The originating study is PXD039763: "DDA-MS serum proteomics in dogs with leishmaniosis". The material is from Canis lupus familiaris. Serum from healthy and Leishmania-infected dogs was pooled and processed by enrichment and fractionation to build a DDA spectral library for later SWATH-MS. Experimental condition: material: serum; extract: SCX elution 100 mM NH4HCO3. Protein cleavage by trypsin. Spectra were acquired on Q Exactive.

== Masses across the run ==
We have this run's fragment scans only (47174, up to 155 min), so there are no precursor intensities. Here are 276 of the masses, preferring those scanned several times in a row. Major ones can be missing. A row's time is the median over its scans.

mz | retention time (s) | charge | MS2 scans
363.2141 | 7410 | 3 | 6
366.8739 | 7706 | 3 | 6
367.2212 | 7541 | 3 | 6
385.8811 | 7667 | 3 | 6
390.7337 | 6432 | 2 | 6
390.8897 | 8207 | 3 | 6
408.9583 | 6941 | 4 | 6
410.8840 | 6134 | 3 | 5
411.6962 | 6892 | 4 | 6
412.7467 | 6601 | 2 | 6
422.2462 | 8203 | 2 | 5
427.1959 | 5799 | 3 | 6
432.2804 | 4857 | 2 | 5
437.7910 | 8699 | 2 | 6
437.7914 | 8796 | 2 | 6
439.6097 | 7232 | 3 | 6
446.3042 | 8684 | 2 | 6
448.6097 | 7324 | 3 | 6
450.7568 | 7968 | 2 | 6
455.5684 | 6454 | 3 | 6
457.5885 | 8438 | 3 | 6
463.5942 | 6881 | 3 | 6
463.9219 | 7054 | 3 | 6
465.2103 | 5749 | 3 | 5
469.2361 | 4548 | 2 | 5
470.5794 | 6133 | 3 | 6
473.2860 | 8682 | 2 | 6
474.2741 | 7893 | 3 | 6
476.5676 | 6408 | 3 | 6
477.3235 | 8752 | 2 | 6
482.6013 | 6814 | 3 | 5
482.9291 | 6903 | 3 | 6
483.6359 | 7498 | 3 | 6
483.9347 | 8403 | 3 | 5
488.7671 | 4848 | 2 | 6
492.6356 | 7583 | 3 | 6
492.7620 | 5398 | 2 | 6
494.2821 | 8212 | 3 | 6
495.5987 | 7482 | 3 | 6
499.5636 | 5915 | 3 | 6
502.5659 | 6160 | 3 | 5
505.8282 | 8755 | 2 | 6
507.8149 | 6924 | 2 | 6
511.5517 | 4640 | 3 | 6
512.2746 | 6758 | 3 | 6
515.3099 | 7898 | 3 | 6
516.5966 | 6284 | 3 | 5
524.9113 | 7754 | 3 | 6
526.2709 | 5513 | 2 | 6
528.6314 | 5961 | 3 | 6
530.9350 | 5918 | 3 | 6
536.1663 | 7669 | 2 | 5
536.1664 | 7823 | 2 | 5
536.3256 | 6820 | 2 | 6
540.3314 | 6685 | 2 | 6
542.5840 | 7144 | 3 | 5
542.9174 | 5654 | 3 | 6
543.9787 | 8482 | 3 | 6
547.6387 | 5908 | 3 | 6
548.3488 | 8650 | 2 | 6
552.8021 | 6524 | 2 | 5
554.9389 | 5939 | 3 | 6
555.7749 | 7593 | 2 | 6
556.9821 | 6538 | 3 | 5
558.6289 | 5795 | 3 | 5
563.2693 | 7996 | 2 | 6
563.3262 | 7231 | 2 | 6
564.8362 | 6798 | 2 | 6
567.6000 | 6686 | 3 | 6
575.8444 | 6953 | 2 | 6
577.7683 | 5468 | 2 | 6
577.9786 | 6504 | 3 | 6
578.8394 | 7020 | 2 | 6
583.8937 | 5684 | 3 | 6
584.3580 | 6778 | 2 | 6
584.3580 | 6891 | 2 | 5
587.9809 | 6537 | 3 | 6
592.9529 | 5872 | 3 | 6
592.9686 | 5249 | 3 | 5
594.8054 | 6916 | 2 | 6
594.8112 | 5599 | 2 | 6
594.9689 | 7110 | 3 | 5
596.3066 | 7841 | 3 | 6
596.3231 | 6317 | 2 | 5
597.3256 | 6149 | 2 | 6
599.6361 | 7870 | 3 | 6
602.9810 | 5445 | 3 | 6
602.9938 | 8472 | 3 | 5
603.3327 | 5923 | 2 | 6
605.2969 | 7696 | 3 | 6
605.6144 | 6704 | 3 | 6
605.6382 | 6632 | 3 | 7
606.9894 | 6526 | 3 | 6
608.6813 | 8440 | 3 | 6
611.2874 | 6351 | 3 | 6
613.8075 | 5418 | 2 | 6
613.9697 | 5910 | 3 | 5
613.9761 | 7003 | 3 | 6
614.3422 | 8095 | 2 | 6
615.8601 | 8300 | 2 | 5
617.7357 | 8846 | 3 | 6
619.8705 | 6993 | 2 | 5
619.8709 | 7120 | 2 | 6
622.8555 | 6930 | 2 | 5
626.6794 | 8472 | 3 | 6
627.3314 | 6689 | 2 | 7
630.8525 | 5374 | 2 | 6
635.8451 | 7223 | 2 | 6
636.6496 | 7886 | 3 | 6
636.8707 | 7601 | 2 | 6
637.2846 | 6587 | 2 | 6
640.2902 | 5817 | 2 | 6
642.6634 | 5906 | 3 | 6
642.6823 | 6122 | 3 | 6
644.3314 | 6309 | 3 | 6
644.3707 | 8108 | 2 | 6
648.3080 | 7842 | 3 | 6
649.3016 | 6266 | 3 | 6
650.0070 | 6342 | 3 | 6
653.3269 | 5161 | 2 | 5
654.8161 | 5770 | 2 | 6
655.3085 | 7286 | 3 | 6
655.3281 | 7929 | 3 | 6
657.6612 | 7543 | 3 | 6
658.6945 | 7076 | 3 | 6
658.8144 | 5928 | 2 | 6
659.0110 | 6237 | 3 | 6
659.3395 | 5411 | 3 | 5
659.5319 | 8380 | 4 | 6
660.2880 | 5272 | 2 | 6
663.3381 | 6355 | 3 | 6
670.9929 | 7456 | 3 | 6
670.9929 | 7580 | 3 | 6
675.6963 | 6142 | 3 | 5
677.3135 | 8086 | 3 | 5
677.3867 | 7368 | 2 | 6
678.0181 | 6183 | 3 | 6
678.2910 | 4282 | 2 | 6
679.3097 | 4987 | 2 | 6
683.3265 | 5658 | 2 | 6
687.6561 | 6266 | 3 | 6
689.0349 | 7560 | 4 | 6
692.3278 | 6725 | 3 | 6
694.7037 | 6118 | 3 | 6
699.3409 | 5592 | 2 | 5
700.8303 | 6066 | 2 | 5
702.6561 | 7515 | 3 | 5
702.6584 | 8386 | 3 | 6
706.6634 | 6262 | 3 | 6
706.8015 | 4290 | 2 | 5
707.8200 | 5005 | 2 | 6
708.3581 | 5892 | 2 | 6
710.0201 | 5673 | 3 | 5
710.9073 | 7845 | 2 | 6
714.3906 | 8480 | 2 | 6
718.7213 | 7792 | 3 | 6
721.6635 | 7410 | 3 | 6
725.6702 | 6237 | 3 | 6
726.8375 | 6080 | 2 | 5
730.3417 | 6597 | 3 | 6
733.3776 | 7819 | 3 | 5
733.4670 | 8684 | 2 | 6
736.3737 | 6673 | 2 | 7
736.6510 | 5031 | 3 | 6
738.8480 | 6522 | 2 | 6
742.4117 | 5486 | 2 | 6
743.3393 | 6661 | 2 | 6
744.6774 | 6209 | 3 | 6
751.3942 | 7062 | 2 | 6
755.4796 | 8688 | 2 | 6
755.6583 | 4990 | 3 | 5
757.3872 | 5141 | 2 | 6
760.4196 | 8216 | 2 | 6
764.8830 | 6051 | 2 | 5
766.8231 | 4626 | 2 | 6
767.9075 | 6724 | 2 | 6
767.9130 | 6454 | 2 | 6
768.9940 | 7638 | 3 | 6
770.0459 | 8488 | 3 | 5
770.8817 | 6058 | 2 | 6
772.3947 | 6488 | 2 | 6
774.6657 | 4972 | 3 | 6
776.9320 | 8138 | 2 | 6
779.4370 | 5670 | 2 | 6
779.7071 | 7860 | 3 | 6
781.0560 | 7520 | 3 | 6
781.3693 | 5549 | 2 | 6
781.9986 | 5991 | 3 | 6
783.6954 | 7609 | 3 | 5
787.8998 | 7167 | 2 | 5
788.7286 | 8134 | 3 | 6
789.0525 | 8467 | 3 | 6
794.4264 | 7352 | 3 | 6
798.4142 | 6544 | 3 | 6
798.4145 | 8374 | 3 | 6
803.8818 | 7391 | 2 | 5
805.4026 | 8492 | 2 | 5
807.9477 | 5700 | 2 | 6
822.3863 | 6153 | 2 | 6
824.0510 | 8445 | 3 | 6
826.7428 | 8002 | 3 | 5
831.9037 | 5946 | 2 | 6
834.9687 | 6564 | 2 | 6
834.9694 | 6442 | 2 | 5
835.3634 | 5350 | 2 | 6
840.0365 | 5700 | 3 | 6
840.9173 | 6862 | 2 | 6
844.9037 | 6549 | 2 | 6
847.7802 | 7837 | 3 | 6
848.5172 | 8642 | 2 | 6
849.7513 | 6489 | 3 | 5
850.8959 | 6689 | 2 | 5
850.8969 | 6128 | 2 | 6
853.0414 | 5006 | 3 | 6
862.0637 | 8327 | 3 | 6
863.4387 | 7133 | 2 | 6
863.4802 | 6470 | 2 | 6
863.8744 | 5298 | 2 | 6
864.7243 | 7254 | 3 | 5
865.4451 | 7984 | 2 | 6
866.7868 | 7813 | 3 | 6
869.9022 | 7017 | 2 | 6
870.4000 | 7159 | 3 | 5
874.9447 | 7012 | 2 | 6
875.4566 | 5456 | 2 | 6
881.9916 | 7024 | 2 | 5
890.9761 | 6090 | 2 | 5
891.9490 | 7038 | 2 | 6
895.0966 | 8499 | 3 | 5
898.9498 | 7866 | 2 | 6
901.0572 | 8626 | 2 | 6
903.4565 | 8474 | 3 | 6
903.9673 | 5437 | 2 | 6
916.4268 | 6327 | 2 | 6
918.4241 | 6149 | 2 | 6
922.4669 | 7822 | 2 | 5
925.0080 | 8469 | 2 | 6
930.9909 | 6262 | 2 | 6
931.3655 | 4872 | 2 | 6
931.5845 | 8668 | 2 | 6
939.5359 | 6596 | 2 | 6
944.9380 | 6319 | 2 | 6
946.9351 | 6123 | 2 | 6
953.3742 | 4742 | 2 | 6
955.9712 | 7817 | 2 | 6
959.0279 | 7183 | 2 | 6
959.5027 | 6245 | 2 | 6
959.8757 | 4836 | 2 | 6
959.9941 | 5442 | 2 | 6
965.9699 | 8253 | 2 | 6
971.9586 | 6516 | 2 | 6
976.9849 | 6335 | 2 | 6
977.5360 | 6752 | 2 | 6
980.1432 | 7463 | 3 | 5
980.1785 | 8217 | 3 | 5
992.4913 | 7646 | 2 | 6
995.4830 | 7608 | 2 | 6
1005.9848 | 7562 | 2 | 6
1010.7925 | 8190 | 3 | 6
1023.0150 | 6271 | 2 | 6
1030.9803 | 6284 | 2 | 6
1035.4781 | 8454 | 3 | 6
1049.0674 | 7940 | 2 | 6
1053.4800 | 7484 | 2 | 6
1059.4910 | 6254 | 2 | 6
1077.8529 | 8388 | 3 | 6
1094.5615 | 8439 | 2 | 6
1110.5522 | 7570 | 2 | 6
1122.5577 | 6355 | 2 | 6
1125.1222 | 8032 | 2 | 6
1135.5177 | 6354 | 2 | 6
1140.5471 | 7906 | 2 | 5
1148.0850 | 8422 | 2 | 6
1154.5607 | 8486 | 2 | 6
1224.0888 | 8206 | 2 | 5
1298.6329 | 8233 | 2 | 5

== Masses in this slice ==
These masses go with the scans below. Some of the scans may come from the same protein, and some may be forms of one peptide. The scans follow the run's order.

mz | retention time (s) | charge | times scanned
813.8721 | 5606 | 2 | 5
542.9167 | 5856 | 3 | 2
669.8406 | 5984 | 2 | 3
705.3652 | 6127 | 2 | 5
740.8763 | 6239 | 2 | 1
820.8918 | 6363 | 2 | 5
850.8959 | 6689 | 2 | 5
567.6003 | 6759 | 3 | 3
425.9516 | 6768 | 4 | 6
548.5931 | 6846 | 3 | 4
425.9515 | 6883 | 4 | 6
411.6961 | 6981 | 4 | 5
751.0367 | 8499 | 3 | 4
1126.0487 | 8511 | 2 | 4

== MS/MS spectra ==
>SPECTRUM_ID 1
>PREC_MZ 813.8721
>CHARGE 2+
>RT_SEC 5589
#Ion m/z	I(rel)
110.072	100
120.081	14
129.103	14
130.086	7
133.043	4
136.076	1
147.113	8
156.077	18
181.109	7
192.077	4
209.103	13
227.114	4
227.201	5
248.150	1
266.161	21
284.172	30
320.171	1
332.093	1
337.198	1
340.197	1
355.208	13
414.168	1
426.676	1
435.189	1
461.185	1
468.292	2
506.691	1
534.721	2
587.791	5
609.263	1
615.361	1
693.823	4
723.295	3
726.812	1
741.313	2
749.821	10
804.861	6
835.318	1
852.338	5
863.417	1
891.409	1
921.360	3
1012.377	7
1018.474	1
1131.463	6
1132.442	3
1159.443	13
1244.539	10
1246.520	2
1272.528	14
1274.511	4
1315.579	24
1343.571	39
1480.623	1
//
Matches:
* (pyro)-QEPDRNEC(cam)FLAHK - 0.99
Peak assignments: [(110.072, "imm(H)"), (120.081, "imm(F)"), (129.103, "y1-H2O"), (130.086, "y1-NH3"), (133.043, "imm(C(cam))"), (147.113, "y1"), (181.109, "int(AH-CO)"), (209.103, "int(AH)"), (266.161, "y2-H2O"), (284.172, "y2"), (337.198, "y3-H2O"), (355.208, "y3"), (426.676, "b7++"), (468.292, "y4"), (506.691, "b8++"), (587.791, "y9++"), (609.263, "b5"), (615.361, "y5"), (693.823, "y11++"), (804.861, "precursor-H2O++"), (835.318, "b7-NH3"), (852.338, "b7"), (1012.377, "b8"), (1018.474, "y8"), (1159.443, "b9"), (1244.539, "a10"), (1272.528, "b10"), (1343.571, "b11"), (1480.623, "b12")]

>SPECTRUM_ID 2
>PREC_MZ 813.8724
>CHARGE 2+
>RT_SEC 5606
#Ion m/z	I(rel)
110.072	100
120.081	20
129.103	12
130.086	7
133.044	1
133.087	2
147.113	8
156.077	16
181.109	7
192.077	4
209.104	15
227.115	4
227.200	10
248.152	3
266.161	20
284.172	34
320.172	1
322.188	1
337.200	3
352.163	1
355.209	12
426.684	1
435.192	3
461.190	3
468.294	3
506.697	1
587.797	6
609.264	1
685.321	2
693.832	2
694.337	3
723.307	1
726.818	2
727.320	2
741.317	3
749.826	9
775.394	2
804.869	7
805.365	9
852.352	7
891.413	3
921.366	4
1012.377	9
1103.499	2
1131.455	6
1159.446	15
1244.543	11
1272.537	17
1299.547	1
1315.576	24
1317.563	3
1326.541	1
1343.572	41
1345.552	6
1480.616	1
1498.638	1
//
The same precursor as scan 1 and at about the same time. Recurring here: scan 1's b11, b12, y1, y2, y3, y4, y9++ and y11++.
Matches:
* (pyro)-QEPDRNEC(cam)FLAHK - 0.99
Peak assignments: [(110.072, "imm(H)"), (120.081, "imm(F)"), (129.103, "y1-H2O"), (130.086, "y1-NH3"), (133.044, "imm(C(cam))"), (147.113, "y1"), (181.109, "int(AH-CO)"), (209.104, "int(AH)"), (266.161, "y2-H2O"), (284.172, "y2"), (322.188, "int(LAH)"), (337.200, "y3-H2O"), (355.209, "y3"), (426.684, "b7++"), (468.294, "y4"), (506.697, "b8++"), (587.797, "y9++"), (609.264, "b5"), (685.321, "y11-NH3++"), (693.832, "y11++"), (723.307, "b6"), (775.394, "y6"), (804.869, "precursor-H2O++"), (805.365, "precursor-NH3++"), (852.352, "b7"), (1012.377, "b8"), (1131.455, "a9"), (1159.446, "b9"), (1244.543, "a10"), (1272.537, "b10"), (1315.576, "a11"), (1326.541, "b11-NH3"), (1343.572, "b11"), (1480.616, "b12")]

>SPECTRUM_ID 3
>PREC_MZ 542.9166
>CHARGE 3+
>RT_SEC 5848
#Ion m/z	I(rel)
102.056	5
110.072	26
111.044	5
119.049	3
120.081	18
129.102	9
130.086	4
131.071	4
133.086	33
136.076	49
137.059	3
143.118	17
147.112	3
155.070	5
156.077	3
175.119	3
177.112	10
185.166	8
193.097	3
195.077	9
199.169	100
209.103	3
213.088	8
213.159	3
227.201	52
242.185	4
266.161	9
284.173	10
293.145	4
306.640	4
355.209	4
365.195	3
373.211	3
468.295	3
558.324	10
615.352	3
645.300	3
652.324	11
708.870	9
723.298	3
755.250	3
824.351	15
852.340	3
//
The same neutral mass as scan 1, at another charge, but 4 min later. Recurring here: scan 1's b7, y1, y2, y3, y4 and y5.
Matches:
* (pyro)-QEPDRNEC(cam)FLAHK - 0.99
Peak assignments: [(102.056, "imm(E)"), (110.072, "imm(H)"), (120.081, "imm(F)"), (129.102, "y1-H2O"), (130.086, "y1-NH3"), (147.112, "y1"), (213.088, "a2"), (266.161, "y2-H2O"), (284.173, "y2"), (355.209, "y3"), (468.295, "y4"), (615.352, "y5"), (645.300, "y10++"), (723.298, "b6"), (824.351, "a7"), (852.340, "b7")]

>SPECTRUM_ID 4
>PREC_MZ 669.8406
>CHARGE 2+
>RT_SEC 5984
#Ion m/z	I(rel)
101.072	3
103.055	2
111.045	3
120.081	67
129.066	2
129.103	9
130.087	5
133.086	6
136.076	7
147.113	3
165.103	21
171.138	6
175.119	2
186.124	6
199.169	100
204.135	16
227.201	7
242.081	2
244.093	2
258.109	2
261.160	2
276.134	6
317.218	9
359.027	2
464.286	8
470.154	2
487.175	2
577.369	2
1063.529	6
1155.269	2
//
Matches:
* FQDNEQLFLGK - 0.99
Peak assignments: [(101.072, "imm(Q)"), (120.081, "imm(F)"), (129.103, "y1-H2O"), (130.087, "y1-NH3"), (147.113, "y1"), (186.124, "y2-H2O"), (204.135, "y2"), (276.134, "b2"), (317.218, "y3"), (464.286, "y4"), (487.175, "int(QDNE)"), (577.369, "y5"), (1063.529, "y9")]

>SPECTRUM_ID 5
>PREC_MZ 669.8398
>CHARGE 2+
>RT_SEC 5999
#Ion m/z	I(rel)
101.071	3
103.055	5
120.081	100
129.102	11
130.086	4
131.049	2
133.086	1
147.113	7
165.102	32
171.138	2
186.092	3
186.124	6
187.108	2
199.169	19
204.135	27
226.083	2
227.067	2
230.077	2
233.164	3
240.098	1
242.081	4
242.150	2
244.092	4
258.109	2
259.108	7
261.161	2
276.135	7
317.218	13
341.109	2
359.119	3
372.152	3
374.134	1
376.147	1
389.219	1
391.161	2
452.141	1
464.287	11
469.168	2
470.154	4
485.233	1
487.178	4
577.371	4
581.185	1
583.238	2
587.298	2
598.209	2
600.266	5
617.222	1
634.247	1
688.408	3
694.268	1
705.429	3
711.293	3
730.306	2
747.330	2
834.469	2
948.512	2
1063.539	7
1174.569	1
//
The same precursor as scan 4 and at about the same time. Shared peaks include scan 4's b2, y1, y2, y3, y4, y5 and y9.
Matches:
* FQDNEQLFLGK - 0.99
Peak assignments: [(101.071, "imm(Q)"), (120.081, "imm(F)"), (129.102, "y1-H2O"), (130.086, "y1-NH3"), (147.113, "y1"), (186.124, "y2-H2O"), (187.108, "y2-NH3"), (204.135, "y2"), (230.077, "int(DN)"), (233.164, "int(LF-CO)"), (240.098, "int(EQ-H2O)"), (242.150, "int(QL)"), (244.092, "int(QD)"), (258.109, "int(EQ)"), (259.108, "b2-NH3"), (261.161, "int(LF)"), (276.135, "b2"), (317.218, "y3"), (341.109, "int(DNE-H2O)"), (359.119, "int(DNE)"), (372.152, "int(NEQ)"), (374.134, "b3-NH3"), (389.219, "int(QLF)"), (391.161, "b3"), (464.287, "y4"), (485.233, "int(NEQL)"), (487.178, "int(QDNE)"), (577.371, "y5"), (587.298, "y10-H2O++"), (617.222, "b5-NH3"), (634.247, "b5"), (688.408, "y6-NH3"), (705.429, "y6"), (834.469, "y7"), (948.512, "y8"), (1063.539, "y9")]

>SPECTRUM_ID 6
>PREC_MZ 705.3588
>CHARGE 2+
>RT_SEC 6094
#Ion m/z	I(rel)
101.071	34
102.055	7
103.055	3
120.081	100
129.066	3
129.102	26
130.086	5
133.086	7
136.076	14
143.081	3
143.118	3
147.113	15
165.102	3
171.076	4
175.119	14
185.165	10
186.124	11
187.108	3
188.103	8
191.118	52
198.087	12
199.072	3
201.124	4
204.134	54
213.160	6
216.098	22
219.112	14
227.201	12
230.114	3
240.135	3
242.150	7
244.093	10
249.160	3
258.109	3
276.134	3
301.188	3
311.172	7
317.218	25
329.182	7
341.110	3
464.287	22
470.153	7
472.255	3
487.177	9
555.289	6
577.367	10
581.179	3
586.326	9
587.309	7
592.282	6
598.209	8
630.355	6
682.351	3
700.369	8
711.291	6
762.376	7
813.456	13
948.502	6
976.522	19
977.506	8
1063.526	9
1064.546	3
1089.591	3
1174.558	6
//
Relative to scan 4, the neutral mass is about 71.04 Da heavier. Recurring here: that scan's y1, y2, y3, y4, y5 and y9.
Matches:
* AFQDNEQLFLGK - 0.99
Peak assignments: [(101.071, "imm(Q)"), (102.055, "imm(E)"), (120.081, "imm(F)"), (129.102, "y1-H2O"), (130.086, "y1-NH3"), (147.113, "y1"), (186.124, "y2-H2O"), (187.108, "y2-NH3"), (191.118, "a2"), (204.134, "y2"), (216.098, "int(QD-CO)"), (219.112, "b2"), (230.114, "int(EQ-CO)"), (242.150, "int(QL)"), (244.093, "int(QD)"), (258.109, "int(EQ)"), (276.134, "int(FQ)"), (317.218, "y3"), (464.287, "y4"), (487.177, "int(QDNE)"), (577.367, "y5"), (948.502, "y8"), (1063.526, "y9"), (1174.558, "y10-NH3")]

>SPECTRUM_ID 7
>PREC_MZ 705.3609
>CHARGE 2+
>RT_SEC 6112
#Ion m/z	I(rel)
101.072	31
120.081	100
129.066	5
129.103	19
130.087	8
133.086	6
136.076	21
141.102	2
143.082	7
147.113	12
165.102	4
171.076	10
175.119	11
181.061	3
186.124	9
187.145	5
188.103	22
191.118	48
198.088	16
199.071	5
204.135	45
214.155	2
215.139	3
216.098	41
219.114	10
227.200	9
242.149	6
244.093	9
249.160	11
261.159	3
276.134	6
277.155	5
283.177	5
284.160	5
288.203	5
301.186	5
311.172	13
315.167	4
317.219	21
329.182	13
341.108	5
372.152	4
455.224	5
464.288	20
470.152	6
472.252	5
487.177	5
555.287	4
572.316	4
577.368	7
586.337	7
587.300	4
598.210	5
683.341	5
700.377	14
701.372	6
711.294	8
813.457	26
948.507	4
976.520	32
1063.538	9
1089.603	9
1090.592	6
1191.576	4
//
The same precursor as scan 6 and at about the same time. Recurring here: that scan's b2, y1, y2, y3, y4, y5, y8 and y9.
Matches:
* AFQDNEQLFLGK - 0.99
Peak assignments: [(101.072, "imm(Q)"), (120.081, "imm(F)"), (129.103, "y1-H2O"), (130.087, "y1-NH3"), (147.113, "y1"), (186.124, "y2-H2O"), (191.118, "a2"), (204.135, "y2"), (219.114, "b2"), (317.219, "y3"), (372.152, "int(NEQ)"), (464.288, "y4"), (487.177, "int(QDNE)"), (577.368, "y5"), (587.300, "y10-H2O++"), (948.507, "y8"), (1063.538, "y9")]

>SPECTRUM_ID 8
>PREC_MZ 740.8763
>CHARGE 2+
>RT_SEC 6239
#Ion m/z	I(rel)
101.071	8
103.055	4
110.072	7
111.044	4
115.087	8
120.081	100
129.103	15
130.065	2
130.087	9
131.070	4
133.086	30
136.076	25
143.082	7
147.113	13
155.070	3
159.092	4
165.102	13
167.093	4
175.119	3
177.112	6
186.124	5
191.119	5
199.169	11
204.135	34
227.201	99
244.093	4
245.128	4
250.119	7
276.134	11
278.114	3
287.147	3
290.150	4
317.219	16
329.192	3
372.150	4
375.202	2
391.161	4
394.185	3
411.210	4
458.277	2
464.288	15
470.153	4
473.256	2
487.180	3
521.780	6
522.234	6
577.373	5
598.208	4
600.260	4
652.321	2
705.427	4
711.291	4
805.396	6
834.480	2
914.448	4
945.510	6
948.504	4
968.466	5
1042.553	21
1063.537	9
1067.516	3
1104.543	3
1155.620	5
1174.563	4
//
Compared with scan 7, the neutral mass is about 71.03 Da heavier. The peaks in common include scan 7's y1, y2, y3, y4, y5 and y9. Moved by the same mass: that scan's b2 to 290.150 (b3 here).
Matches:
* AAFQDNEQLFLGK - 0.99
Peak assignments: [(101.071, "imm(Q)"), (115.087, "a2"), (120.081, "imm(F)"), (129.103, "y1-H2O"), (130.087, "y1-NH3"), (143.082, "b2"), (147.113, "y1"), (186.124, "y2-H2O"), (204.135, "y2"), (290.150, "b3"), (317.219, "y3"), (372.150, "int(NEQ)"), (391.161, "int(FQD)"), (464.288, "y4"), (487.180, "int(QDNE)"), (577.373, "y5"), (705.427, "y6"), (834.480, "y7"), (1063.537, "y9"), (1174.563, "y10-NH3")]

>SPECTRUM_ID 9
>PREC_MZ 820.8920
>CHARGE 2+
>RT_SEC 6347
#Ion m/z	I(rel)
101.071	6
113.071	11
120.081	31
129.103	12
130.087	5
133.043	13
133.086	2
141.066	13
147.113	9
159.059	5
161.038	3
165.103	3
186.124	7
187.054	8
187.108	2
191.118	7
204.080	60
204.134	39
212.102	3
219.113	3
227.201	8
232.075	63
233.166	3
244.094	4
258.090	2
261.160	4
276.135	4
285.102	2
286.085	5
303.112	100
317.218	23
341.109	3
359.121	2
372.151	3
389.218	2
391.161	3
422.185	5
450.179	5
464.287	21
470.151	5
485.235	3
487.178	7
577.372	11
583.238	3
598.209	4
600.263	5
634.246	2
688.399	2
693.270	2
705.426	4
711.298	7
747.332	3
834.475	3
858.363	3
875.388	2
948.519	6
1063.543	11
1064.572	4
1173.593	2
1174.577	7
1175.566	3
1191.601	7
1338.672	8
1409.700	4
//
Relative to scan 8, the neutral mass is about 160.03 Da heavier. Recurring here: that scan's y1, y2, y3, y4, y5, y6, y7 and y9. Moved by the same mass: scan 8's b2 to 303.112 (b3 here), b3 to 450.179 (b4 here).
Matches:
* C(cam)AAFQDNEQLFLGK - 0.99
Peak assignments: [(101.071, "imm(Q)"), (120.081, "imm(F)"), (129.103, "y1-H2O"), (130.087, "y1-NH3"), (133.043, "a1"), (147.113, "y1"), (186.124, "y2-H2O"), (187.108, "y2-NH3"), (191.118, "int(AF-CO)"), (204.080, "a2"), (204.134, "y2"), (219.113, "int(AF)"), (232.075, "b2"), (233.166, "int(LF-CO)"), (244.094, "int(QD)"), (261.160, "int(LF)"), (276.135, "int(FQ)"), (285.102, "b3-H2O"), (303.112, "b3"), (317.218, "y3"), (341.109, "int(DNE-H2O)"), (359.121, "int(DNE)"), (372.151, "int(NEQ)"), (389.218, "int(QLF)"), (391.161, "int(FQD)"), (422.185, "a4"), (450.179, "b4"), (464.287, "y4"), (485.235, "int(NEQL)"), (487.178, "int(QDNE)"), (577.372, "y5"), (688.399, "y6-NH3"), (693.270, "b6"), (705.426, "y6"), (834.475, "y7"), (948.519, "y8"), (1063.543, "y9"), (1173.593, "y10-H2O"), (1174.577, "y10-NH3"), (1191.601, "y10"), (1338.672, "y11"), (1409.700, "y12")]

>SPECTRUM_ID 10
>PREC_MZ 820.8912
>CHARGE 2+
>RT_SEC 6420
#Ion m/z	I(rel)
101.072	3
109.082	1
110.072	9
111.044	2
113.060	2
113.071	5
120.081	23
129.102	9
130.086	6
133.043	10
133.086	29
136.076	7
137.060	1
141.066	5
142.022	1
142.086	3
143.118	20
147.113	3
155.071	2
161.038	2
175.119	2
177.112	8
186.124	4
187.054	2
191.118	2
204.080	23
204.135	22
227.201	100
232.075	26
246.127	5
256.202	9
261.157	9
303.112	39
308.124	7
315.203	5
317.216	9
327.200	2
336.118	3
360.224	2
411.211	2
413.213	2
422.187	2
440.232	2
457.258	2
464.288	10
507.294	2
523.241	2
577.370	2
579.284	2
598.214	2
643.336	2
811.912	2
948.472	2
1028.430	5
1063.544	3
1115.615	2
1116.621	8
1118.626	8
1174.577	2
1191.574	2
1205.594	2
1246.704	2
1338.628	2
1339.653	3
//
The same precursor as scan 9. The peaks in common include scan 9's b2, b3, y1, y2, y3, y4, y5 and y9.
Matches:
* C(cam)AAFQDNEQLFLGK - 0.99
Peak assignments: [(101.072, "imm(Q)"), (120.081, "imm(F)"), (129.102, "y1-H2O"), (130.086, "y1-NH3"), (133.043, "a1"), (147.113, "y1"), (186.124, "y2-H2O"), (204.080, "a2"), (204.135, "y2"), (232.075, "b2"), (303.112, "b3"), (317.216, "y3"), (464.288, "y4"), (577.370, "y5"), (1063.544, "y9"), (1174.577, "y10-NH3")]

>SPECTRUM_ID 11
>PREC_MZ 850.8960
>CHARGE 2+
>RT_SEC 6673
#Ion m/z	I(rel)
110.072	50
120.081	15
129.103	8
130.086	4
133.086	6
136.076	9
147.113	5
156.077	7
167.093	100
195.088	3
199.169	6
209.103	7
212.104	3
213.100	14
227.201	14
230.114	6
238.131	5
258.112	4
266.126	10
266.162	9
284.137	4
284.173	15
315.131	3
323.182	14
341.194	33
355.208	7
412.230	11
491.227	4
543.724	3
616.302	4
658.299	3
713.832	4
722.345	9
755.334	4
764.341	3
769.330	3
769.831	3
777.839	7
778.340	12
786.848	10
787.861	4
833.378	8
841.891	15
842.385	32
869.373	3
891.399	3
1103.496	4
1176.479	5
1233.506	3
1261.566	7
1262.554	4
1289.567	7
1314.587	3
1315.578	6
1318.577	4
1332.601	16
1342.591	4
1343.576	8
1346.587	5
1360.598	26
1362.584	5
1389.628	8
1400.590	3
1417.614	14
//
Matches:
* QEPDRNEC(cam)FLAH(cam)K - 0.75
* none of these - 0.25
Peak assignments: [(110.072, "imm(H)"), (120.081, "imm(F)"), (129.103, "y1-H2O"), (130.086, "y1-NH3"), (147.113, "y1"), (230.114, "a2"), (238.131, "int(AH(cam)-CO)"), (258.112, "b2"), (266.126, "int(AH(cam))"), (323.182, "y2-H2O"), (341.194, "y2"), (412.230, "y3"), (616.302, "y9++"), (713.832, "y11-NH3++"), (722.345, "y11++"), (769.330, "b12-NH3++"), (769.831, "b12-NH3++ isotope"), (777.839, "b12++"), (778.340, "y12-NH3++"), (841.891, "precursor-H2O++"), (842.385, "precursor-NH3++"), (869.373, "b7"), (1176.479, "b9"), (1261.566, "a10"), (1289.567, "b10"), (1332.601, "a11"), (1342.591, "b11-H2O"), (1343.576, "b11-NH3"), (1360.598, "b11")]

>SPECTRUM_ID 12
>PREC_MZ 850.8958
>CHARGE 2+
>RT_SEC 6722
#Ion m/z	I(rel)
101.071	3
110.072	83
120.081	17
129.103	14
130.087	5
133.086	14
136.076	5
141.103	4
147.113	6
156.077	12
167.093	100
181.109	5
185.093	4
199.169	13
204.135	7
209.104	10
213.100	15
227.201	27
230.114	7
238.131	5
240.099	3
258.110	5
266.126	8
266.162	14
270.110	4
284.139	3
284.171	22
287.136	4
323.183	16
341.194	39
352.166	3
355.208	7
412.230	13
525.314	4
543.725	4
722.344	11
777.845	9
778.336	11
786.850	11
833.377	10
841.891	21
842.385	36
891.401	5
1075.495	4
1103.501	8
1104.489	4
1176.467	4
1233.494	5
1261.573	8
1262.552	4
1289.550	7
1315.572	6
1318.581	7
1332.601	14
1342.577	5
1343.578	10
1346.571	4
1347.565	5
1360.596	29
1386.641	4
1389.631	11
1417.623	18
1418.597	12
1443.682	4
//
Matches:
* QEPDRNEC(cam)FLAH(cam)K - 0.75
* none of these - 0.25
Peak assignments: [(101.071, "a1"), (110.072, "imm(H)"), (120.081, "imm(F)"), (129.103, "y1-H2O"), (130.087, "y1-NH3"), (147.113, "y1"), (230.114, "a2"), (238.131, "int(AH(cam)-CO)"), (240.099, "b2-H2O"), (258.110, "b2"), (266.126, "int(AH(cam))"), (323.183, "y2-H2O"), (341.194, "y2"), (412.230, "y3"), (525.314, "y4"), (722.344, "y11++"), (777.845, "b12++"), (841.891, "precursor-H2O++"), (842.385, "precursor-NH3++"), (1075.495, "y8"), (1176.467, "b9"), (1289.550, "b10"), (1332.601, "a11"), (1342.577, "b11-H2O"), (1343.578, "b11-NH3"), (1360.596, "b11"), (1443.682, "y11")]

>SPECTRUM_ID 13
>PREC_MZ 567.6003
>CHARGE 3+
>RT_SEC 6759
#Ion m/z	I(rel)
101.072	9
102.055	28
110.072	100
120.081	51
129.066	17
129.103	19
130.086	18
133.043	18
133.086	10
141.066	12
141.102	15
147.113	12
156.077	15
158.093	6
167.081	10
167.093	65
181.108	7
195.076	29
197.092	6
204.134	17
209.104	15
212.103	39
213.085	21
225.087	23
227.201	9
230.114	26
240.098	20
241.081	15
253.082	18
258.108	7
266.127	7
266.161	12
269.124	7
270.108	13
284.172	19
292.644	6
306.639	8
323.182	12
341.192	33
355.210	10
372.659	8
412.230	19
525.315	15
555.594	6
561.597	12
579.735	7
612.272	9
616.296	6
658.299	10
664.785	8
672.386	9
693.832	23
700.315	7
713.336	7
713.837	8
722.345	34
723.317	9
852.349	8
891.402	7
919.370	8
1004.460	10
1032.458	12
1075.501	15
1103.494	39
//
Matches:
* QEPDRNEC(cam)FLAH(cam)K - 0.70
* none of these - 0.30
Peak assignments: [(101.072, "a1"), (102.055, "imm(E)"), (110.072, "imm(H)"), (120.081, "imm(F)"), (129.103, "y1-H2O"), (130.086, "y1-NH3"), (133.043, "imm(C(cam))"), (147.113, "y1"), (230.114, "a2"), (240.098, "b2-H2O"), (241.081, "b2-NH3"), (258.108, "b2"), (266.127, "int(AH(cam))"), (323.182, "y2-H2O"), (341.192, "y2"), (412.230, "y3"), (525.315, "y4"), (561.597, "precursor-H2O+++"), (579.735, "b9-H2O++"), (612.272, "int(PDRNE)"), (672.386, "y5"), (713.336, "y11-H2O++"), (713.837, "y11-NH3++"), (722.345, "y11++"), (852.349, "b7-NH3"), (1075.501, "y8")]

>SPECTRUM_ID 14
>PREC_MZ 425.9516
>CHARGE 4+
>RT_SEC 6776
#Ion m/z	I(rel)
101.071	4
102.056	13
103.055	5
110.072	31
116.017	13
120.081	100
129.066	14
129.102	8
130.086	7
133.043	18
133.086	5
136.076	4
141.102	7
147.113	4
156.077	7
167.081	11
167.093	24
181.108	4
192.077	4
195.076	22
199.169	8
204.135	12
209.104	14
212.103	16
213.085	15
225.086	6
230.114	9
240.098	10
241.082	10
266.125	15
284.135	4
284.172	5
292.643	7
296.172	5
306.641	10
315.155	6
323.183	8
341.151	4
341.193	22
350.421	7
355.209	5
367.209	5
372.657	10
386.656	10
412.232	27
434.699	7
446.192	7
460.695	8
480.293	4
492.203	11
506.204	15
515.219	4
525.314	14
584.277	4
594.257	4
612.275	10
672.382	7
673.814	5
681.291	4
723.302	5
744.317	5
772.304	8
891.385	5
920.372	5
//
Matches:
* QEPDRNEC(cam)FLAH(cam)K - 0.75
* none of these - 0.25
Peak assignments: [(101.071, "a1"), (102.056, "imm(E)"), (110.072, "imm(H)"), (120.081, "imm(F)"), (129.102, "y1-H2O"), (130.086, "y1-NH3"), (133.043, "imm(C(cam))"), (147.113, "y1"), (230.114, "a2"), (240.098, "b2-H2O"), (241.082, "b2-NH3"), (323.183, "y2-H2O"), (341.193, "y2"), (412.232, "y3"), (506.204, "b8-H2O++"), (515.219, "int(DRNE)"), (525.314, "y4"), (612.275, "int(PDRNE)"), (672.382, "y5"), (673.814, "y10++"), (723.302, "b6-NH3"), (772.304, "int(PDRNEC(cam))")]

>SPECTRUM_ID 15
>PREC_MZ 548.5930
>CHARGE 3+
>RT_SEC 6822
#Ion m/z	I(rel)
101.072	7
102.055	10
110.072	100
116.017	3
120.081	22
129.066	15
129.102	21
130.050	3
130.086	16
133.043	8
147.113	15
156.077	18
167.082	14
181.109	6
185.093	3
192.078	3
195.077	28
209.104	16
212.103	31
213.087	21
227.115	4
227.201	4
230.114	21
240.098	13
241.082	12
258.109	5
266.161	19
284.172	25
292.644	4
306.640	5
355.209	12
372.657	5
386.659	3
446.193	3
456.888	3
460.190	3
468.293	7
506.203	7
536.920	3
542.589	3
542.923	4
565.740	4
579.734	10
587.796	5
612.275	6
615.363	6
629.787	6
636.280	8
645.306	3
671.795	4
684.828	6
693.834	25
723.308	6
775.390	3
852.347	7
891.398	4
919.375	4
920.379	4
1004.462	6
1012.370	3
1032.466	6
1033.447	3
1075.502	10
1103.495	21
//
Compared with scan 2, the neutral mass is about 17.03 Da heavier. Recurring here: that scan's y1, y2, y3, y4, y6, y9++ and y11++.
Matches:
* QEPDRNEC(cam)FLAHK - 0.99
Peak assignments: [(101.072, "a1"), (102.055, "imm(E)"), (110.072, "imm(H)"), (120.081, "imm(F)"), (129.102, "y1-H2O"), (130.086, "y1-NH3"), (133.043, "imm(C(cam))"), (147.113, "y1"), (181.109, "int(AH-CO)"), (185.093, "int(PD-CO)"), (209.104, "int(AH)"), (213.087, "int(PD)"), (230.114, "a2"), (240.098, "b2-H2O"), (241.082, "b2-NH3"), (258.109, "b2"), (266.161, "y2-H2O"), (284.172, "y2"), (355.209, "y3"), (468.293, "y4"), (506.203, "b8-H2O++"), (542.589, "precursor-H2O+++"), (542.923, "precursor-H2O+++ isotope"), (579.734, "b9-H2O++"), (587.796, "y9++"), (612.275, "int(PDRNE)"), (615.363, "y5"), (636.280, "b10-H2O++"), (645.306, "y10++"), (671.795, "b11-H2O++"), (684.828, "y11-H2O++"), (693.834, "y11++"), (723.308, "b6-NH3"), (775.390, "y6"), (852.347, "b7-NH3")]

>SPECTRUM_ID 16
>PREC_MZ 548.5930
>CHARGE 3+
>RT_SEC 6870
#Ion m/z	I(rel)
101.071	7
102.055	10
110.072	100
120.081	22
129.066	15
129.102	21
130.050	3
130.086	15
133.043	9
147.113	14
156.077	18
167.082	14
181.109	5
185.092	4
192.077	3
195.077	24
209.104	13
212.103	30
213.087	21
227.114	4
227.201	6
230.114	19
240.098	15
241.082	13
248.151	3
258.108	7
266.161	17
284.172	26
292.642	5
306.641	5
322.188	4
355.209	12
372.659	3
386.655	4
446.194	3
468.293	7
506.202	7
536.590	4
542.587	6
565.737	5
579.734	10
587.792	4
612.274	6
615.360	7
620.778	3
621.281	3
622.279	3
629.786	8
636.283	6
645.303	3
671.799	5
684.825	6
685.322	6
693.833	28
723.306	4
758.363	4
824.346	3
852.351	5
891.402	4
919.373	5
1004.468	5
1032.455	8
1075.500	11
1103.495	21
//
The same precursor as scan 15. The peaks in common include scan 15's y1, y2, y3, y4, y5, y9++, y10++ and y11++.
Matches:
* QEPDRNEC(cam)FLAHK - 0.99
Peak assignments: [(101.071, "a1"), (102.055, "imm(E)"), (110.072, "imm(H)"), (120.081, "imm(F)"), (129.102, "y1-H2O"), (130.086, "y1-NH3"), (133.043, "imm(C(cam))"), (147.113, "y1"), (181.109, "int(AH-CO)"), (185.092, "int(PD-CO)"), (209.104, "int(AH)"), (213.087, "int(PD)"), (230.114, "a2"), (240.098, "b2-H2O"), (241.082, "b2-NH3"), (258.108, "b2"), (266.161, "y2-H2O"), (284.172, "y2"), (322.188, "int(LAH)"), (355.209, "y3"), (468.293, "y4"), (506.202, "b8-H2O++"), (542.587, "precursor-H2O+++"), (579.734, "b9-H2O++"), (587.792, "y9++"), (612.274, "int(PDRNE)"), (615.360, "y5"), (636.283, "b10-H2O++"), (645.303, "y10++"), (671.799, "b11-H2O++"), (684.825, "y11-H2O++"), (685.322, "y11-NH3++"), (693.833, "y11++"), (723.306, "b6-NH3"), (852.351, "b7-NH3")]

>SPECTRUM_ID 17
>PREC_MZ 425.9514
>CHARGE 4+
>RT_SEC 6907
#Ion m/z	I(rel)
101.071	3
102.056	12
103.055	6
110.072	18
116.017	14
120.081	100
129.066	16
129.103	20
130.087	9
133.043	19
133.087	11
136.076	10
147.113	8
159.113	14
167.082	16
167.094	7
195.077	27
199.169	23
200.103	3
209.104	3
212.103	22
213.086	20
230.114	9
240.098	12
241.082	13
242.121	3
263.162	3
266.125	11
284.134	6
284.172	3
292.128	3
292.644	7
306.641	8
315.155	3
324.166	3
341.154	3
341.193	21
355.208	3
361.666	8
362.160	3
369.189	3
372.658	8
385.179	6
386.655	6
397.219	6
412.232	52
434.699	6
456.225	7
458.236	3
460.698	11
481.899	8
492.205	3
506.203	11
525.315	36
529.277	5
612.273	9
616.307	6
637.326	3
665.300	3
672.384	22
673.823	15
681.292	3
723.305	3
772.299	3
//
Against scan 15, this peptide measures about 57.02 Da heavier. Shared peaks include that scan's y1. Moved by the same mass, divided by the ion's charge: that scan's y2 to 341.193, y3 to 412.232, y4 to 525.315, y5 to 672.384, y9++ to 616.307.
Matches:
* QEPDRNEC(cam)FLAH(cam)K - 0.75
* none of these - 0.25
Peak assignments: [(101.071, "a1"), (102.056, "imm(E)"), (110.072, "imm(H)"), (120.081, "imm(F)"), (129.103, "y1-H2O"), (130.087, "y1-NH3"), (133.043, "imm(C(cam))"), (147.113, "y1"), (213.086, "int(PD)"), (230.114, "a2"), (240.098, "b2-H2O"), (241.082, "b2-NH3"), (263.162, "y4++"), (266.125, "int(AH(cam))"), (324.166, "y2-NH3"), (341.193, "y2"), (361.666, "b6-H2O++"), (362.160, "b6-NH3++"), (369.189, "int(PDR)"), (412.232, "y3"), (481.899, "y11+++"), (506.203, "b8-H2O++"), (525.315, "y4"), (612.273, "int(PDRNE)"), (616.307, "y9++"), (665.300, "y10-NH3++"), (672.384, "y5"), (673.823, "y10++"), (723.305, "b6-NH3")]

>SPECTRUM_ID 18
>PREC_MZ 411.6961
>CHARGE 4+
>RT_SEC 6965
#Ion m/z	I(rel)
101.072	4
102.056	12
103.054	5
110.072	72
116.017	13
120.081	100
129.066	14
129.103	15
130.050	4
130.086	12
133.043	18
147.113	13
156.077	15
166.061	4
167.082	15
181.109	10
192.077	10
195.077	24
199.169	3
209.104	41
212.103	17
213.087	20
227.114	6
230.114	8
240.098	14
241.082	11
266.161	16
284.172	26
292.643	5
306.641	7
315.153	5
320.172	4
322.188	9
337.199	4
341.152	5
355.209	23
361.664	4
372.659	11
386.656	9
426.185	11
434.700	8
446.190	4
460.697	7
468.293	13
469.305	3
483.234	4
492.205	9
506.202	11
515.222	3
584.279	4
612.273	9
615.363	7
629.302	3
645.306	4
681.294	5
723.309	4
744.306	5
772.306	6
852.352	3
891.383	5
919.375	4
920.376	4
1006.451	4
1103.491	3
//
Same neutral mass as scan 15, in a different charge state, but 2 min later. Shared peaks include that scan's y1, y2, y3, y4, y5 and y10++.
Matches:
* QEPDRNEC(cam)FLAHK - 0.99
Peak assignments: [(101.072, "a1"), (102.056, "imm(E)"), (110.072, "imm(H)"), (120.081, "imm(F)"), (129.103, "y1-H2O"), (130.086, "y1-NH3"), (133.043, "imm(C(cam))"), (147.113, "y1"), (181.109, "int(AH-CO)"), (209.104, "int(AH)"), (213.087, "int(PD)"), (230.114, "a2"), (240.098, "b2-H2O"), (241.082, "b2-NH3"), (266.161, "y2-H2O"), (284.172, "y2"), (322.188, "int(LAH)"), (337.199, "y3-H2O"), (355.209, "y3"), (361.664, "b6-H2O++"), (426.185, "b7-H2O++"), (468.293, "y4"), (483.234, "int(PDRN)"), (506.202, "b8-H2O++"), (515.222, "int(DRNE)"), (612.273, "int(PDRNE)"), (615.363, "y5"), (645.306, "y10++"), (723.309, "b6-NH3"), (772.306, "int(PDRNEC(cam))"), (852.352, "b7-NH3")]

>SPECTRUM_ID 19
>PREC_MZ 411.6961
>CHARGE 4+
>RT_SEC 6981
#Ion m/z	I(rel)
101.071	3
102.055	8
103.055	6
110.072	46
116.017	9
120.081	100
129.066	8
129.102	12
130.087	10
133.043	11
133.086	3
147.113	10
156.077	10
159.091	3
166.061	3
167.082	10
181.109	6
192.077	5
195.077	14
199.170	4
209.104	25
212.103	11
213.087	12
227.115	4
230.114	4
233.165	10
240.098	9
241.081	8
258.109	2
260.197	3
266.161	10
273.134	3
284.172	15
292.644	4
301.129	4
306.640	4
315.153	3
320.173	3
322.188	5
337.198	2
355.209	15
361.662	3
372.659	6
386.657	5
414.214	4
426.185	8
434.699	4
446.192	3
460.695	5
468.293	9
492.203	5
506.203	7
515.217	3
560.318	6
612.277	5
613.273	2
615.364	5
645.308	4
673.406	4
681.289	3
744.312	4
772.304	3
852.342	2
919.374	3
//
The same precursor as scan 18 and at about the same time. The peaks in common include scan 18's y1, y2, y3, y4, y5 and y10++.
Matches:
* QEPDRNEC(cam)FLAHK - 0.99
Peak assignments: [(101.071, "a1"), (102.055, "imm(E)"), (110.072, "imm(H)"), (120.081, "imm(F)"), (129.102, "y1-H2O"), (130.087, "y1-NH3"), (133.043, "imm(C(cam))"), (147.113, "y1"), (181.109, "int(AH-CO)"), (209.104, "int(AH)"), (213.087, "int(PD)"), (230.114, "a2"), (240.098, "b2-H2O"), (241.081, "b2-NH3"), (258.109, "b2"), (266.161, "y2-H2O"), (284.172, "y2"), (322.188, "int(LAH)"), (337.198, "y3-H2O"), (355.209, "y3"), (361.662, "b6-H2O++"), (426.185, "b7-H2O++"), (468.293, "y4"), (506.203, "b8-H2O++"), (612.277, "int(PDRNE)"), (615.364, "y5"), (645.308, "y10++"), (772.304, "int(PDRNEC(cam))"), (852.342, "b7-NH3")]

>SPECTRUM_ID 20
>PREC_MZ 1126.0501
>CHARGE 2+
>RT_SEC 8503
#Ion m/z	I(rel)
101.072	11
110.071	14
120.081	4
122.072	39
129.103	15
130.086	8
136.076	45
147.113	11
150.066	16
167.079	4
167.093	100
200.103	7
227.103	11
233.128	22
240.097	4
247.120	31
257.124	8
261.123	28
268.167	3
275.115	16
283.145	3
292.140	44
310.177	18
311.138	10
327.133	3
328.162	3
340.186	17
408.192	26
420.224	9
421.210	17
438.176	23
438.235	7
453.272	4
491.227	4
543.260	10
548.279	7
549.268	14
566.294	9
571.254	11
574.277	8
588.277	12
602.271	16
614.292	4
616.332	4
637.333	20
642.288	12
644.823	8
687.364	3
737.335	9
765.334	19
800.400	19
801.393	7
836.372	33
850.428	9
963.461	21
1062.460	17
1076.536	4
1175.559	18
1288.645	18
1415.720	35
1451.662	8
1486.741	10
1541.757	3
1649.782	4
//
Matches:
* H(cam)PYFYAPELLYYAQQYK - 0.70
* none of these - 0.30
Peak assignments: [(101.072, "imm(Q)"), (110.071, "imm(H)"), (120.081, "imm(F)"), (129.103, "y1-H2O"), (130.086, "y1-NH3"), (136.076, "imm(Y)"), (147.113, "y1"), (167.093, "a1"), (200.103, "int(AQ)"), (227.103, "int(PE)"), (233.128, "int(PY-CO)"), (257.124, "int(QQ)"), (261.123, "int(PY)"), (283.145, "int(YF-CO)"), (292.140, "b2"), (310.177, "y2"), (311.138, "int(YF)"), (327.133, "int(YY)"), (328.162, "int(AQQ)"), (340.186, "int(PEL)"), (408.192, "int(PYF)"), (420.224, "y3-H2O"), (421.210, "y3-NH3"), (438.235, "y3"), (453.272, "int(PELL)"), (491.227, "int(YAQQ)"), (548.279, "y4-H2O"), (549.268, "y4-NH3"), (566.294, "y4"), (571.254, "int(PYFY)"), (574.277, "a4"), (588.277, "b9++"), (602.271, "b4"), (616.332, "int(PELLY)"), (637.333, "y5"), (642.288, "int(PYFYA)"), (644.823, "b10++"), (737.335, "a5"), (765.334, "b5"), (800.400, "y6"), (836.372, "b6"), (963.461, "y7"), (1062.460, "b8"), (1076.536, "y8"), (1175.559, "b9"), (1288.645, "b10"), (1415.720, "y11"), (1486.741, "y12")]

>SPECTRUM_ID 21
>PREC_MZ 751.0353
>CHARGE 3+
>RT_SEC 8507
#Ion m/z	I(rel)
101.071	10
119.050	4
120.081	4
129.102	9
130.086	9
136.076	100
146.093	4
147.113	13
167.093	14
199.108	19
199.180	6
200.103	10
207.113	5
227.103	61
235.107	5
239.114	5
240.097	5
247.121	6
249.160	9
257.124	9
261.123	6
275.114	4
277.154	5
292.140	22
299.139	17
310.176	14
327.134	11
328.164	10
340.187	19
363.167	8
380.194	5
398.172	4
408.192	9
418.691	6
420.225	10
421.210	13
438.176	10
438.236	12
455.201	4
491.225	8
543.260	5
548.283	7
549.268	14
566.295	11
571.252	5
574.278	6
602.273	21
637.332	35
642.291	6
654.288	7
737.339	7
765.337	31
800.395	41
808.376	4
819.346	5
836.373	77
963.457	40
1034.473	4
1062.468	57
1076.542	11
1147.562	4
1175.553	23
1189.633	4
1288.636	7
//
Matches:
* H(cam)PYFYAPELLYYAQQYK - 0.70
* none of these - 0.30
Peak assignments: [(101.071, "imm(Q)"), (120.081, "imm(F)"), (129.102, "y1-H2O"), (130.086, "y1-NH3"), (136.076, "imm(Y)"), (147.113, "y1"), (167.093, "a1"), (199.108, "int(PE-CO)"), (200.103, "int(AQ)"), (207.113, "int(YA-CO)"), (227.103, "int(PE)"), (235.107, "int(YA)"), (249.160, "int(LY-CO)"), (257.124, "int(QQ)"), (261.123, "int(PY)"), (277.154, "int(LY)"), (292.140, "b2"), (299.139, "int(YY-CO)"), (310.176, "y2"), (327.134, "int(YY)"), (328.164, "int(AQQ)"), (340.187, "int(PEL)"), (363.167, "int(YAQ)"), (398.172, "int(YYA)"), (408.192, "int(PYF)"), (418.691, "b6++"), (420.225, "y3-H2O"), (421.210, "y3-NH3"), (438.236, "y3"), (455.201, "b3"), (491.225, "int(YAQQ)"), (548.283, "y4-H2O"), (549.268, "y4-NH3"), (566.295, "y4"), (571.252, "int(PYFY)"), (574.278, "a4"), (602.273, "b4"), (637.332, "y5"), (642.291, "int(PYFYA)"), (737.339, "a5"), (765.337, "b5"), (800.395, "y6"), (808.376, "a6"), (836.373, "b6"), (963.457, "y7"), (1034.473, "a8"), (1062.468, "b8"), (1076.542, "y8"), (1147.562, "a9"), (1175.553, "b9"), (1189.633, "y9"), (1288.636, "b10")]

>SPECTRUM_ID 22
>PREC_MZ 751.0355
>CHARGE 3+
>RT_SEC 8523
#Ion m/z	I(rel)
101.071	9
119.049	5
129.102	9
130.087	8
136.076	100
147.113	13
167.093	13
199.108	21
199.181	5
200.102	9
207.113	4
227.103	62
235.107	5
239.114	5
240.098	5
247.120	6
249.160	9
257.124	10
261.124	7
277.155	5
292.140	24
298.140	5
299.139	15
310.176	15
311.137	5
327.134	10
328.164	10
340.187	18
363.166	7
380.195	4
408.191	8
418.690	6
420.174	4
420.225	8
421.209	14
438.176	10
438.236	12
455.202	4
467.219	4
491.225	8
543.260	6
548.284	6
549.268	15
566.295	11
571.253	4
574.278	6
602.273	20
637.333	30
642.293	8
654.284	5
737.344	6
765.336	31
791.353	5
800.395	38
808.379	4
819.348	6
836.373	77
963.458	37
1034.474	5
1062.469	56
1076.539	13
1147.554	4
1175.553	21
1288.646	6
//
Matches:
* H(cam)PYFYAPELLYYAQQYK - 0.70
* none of these - 0.30
Peak assignments: [(101.071, "imm(Q)"), (129.102, "y1-H2O"), (130.087, "y1-NH3"), (136.076, "imm(Y)"), (147.113, "y1"), (167.093, "a1"), (199.108, "int(PE-CO)"), (200.102, "int(AQ)"), (207.113, "int(YA-CO)"), (227.103, "int(PE)"), (235.107, "int(YA)"), (249.160, "int(LY-CO)"), (257.124, "int(QQ)"), (261.124, "int(PY)"), (277.155, "int(LY)"), (292.140, "b2"), (298.140, "int(APE)"), (299.139, "int(YY-CO)"), (310.176, "y2"), (311.137, "int(YF)"), (327.134, "int(YY)"), (328.164, "int(AQQ)"), (340.187, "int(PEL)"), (363.166, "int(YAQ)"), (408.191, "int(PYF)"), (418.690, "b6++"), (420.225, "y3-H2O"), (421.209, "y3-NH3"), (438.236, "y3"), (455.202, "b3"), (467.219, "b7++"), (491.225, "int(YAQQ)"), (548.284, "y4-H2O"), (549.268, "y4-NH3"), (566.295, "y4"), (571.253, "int(PYFY)"), (574.278, "a4"), (602.273, "b4"), (637.333, "y5"), (642.293, "int(PYFYA)"), (737.344, "a5"), (765.336, "b5"), (800.395, "y6"), (808.379, "a6"), (836.373, "b6"), (963.458, "y7"), (1034.474, "a8"), (1062.469, "b8"), (1076.539, "y8"), (1147.554, "a9"), (1175.553, "b9"), (1288.646, "b10")]

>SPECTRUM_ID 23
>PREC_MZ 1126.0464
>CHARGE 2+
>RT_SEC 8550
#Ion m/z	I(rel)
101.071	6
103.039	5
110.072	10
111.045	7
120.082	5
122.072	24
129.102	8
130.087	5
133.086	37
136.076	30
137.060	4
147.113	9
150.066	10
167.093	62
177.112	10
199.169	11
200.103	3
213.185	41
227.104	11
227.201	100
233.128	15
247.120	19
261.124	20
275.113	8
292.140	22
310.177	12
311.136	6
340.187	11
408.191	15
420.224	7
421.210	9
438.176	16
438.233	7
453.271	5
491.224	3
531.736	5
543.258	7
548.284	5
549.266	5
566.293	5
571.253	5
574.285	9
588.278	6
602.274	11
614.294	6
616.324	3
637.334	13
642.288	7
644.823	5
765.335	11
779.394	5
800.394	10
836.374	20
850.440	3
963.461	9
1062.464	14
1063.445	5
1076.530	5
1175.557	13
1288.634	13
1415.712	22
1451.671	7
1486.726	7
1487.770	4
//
Matches:
* H(cam)PYFYAPELLYYAQQYK - 0.70
* none of these - 0.30
Peak assignments: [(101.071, "imm(Q)"), (110.072, "imm(H)"), (120.082, "imm(F)"), (129.102, "y1-H2O"), (130.087, "y1-NH3"), (136.076, "imm(Y)"), (147.113, "y1"), (167.093, "a1"), (200.103, "int(AQ)"), (227.104, "int(PE)"), (233.128, "int(PY-CO)"), (261.124, "int(PY)"), (292.140, "b2"), (310.177, "y2"), (311.136, "int(YF)"), (340.187, "int(PEL)"), (408.191, "int(PYF)"), (420.224, "y3-H2O"), (421.210, "y3-NH3"), (438.233, "y3"), (453.271, "int(PELL)"), (491.224, "int(YAQQ)"), (531.736, "b8++"), (548.284, "y4-H2O"), (549.266, "y4-NH3"), (566.293, "y4"), (571.253, "int(PYFY)"), (588.278, "b9++"), (602.274, "b4"), (637.334, "y5"), (642.288, "int(PYFYA)"), (644.823, "b10++"), (765.335, "b5"), (779.394, "int(PELLYY)"), (800.394, "y6"), (836.374, "b6"), (963.461, "y7"), (1062.464, "b8"), (1076.530, "y8"), (1175.557, "b9"), (1288.634, "b10"), (1415.712, "y11"), (1451.671, "b11")]

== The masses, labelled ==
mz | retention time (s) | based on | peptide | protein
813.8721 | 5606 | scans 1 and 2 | (pyro)-QEPDRNEC(cam)FLAHK | ALB
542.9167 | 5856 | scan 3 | (pyro)-QEPDRNEC(cam)FLAHK | ALB
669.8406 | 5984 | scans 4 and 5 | FQDNEQLFLGK | ALB
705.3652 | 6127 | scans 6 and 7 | AFQDNEQLFLGK | ALB
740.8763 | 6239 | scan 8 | AAFQDNEQLFLGK | ALB
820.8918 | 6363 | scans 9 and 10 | C(cam)AAFQDNEQLFLGK | ALB
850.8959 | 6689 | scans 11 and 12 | QEPDRNEC(cam)FLAH(cam)K (uncertain) | ALB, if the peptide is right
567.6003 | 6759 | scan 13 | QEPDRNEC(cam)FLAH(cam)K (uncertain) | ALB, if the peptide is right
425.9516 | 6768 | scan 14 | QEPDRNEC(cam)FLAH(cam)K (uncertain) | ALB, if the peptide is right
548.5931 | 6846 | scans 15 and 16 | QEPDRNEC(cam)FLAHK | ALB
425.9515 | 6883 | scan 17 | QEPDRNEC(cam)FLAH(cam)K (uncertain) | ALB, if the peptide is right
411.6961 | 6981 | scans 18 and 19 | QEPDRNEC(cam)FLAHK | ALB
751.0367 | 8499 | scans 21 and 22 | H(cam)PYFYAPELLYYAQQYK (uncertain) | ALB, if the peptide is right
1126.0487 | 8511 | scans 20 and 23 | H(cam)PYFYAPELLYYAQQYK (uncertain) | ALB, if the peptide is right

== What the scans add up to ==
- Scans 1, 2, 3, 4, 5, 6, 7, 8, 9, 10, 15, 16, 18 and 19: 5 peptides of Albumin (ALB, P49822). These scans cover residues 118-130 and 148-161 of its 608 residues. Scans 11, 12, 13, 14, 17, 20, 21, 22 and 23 may belong here too.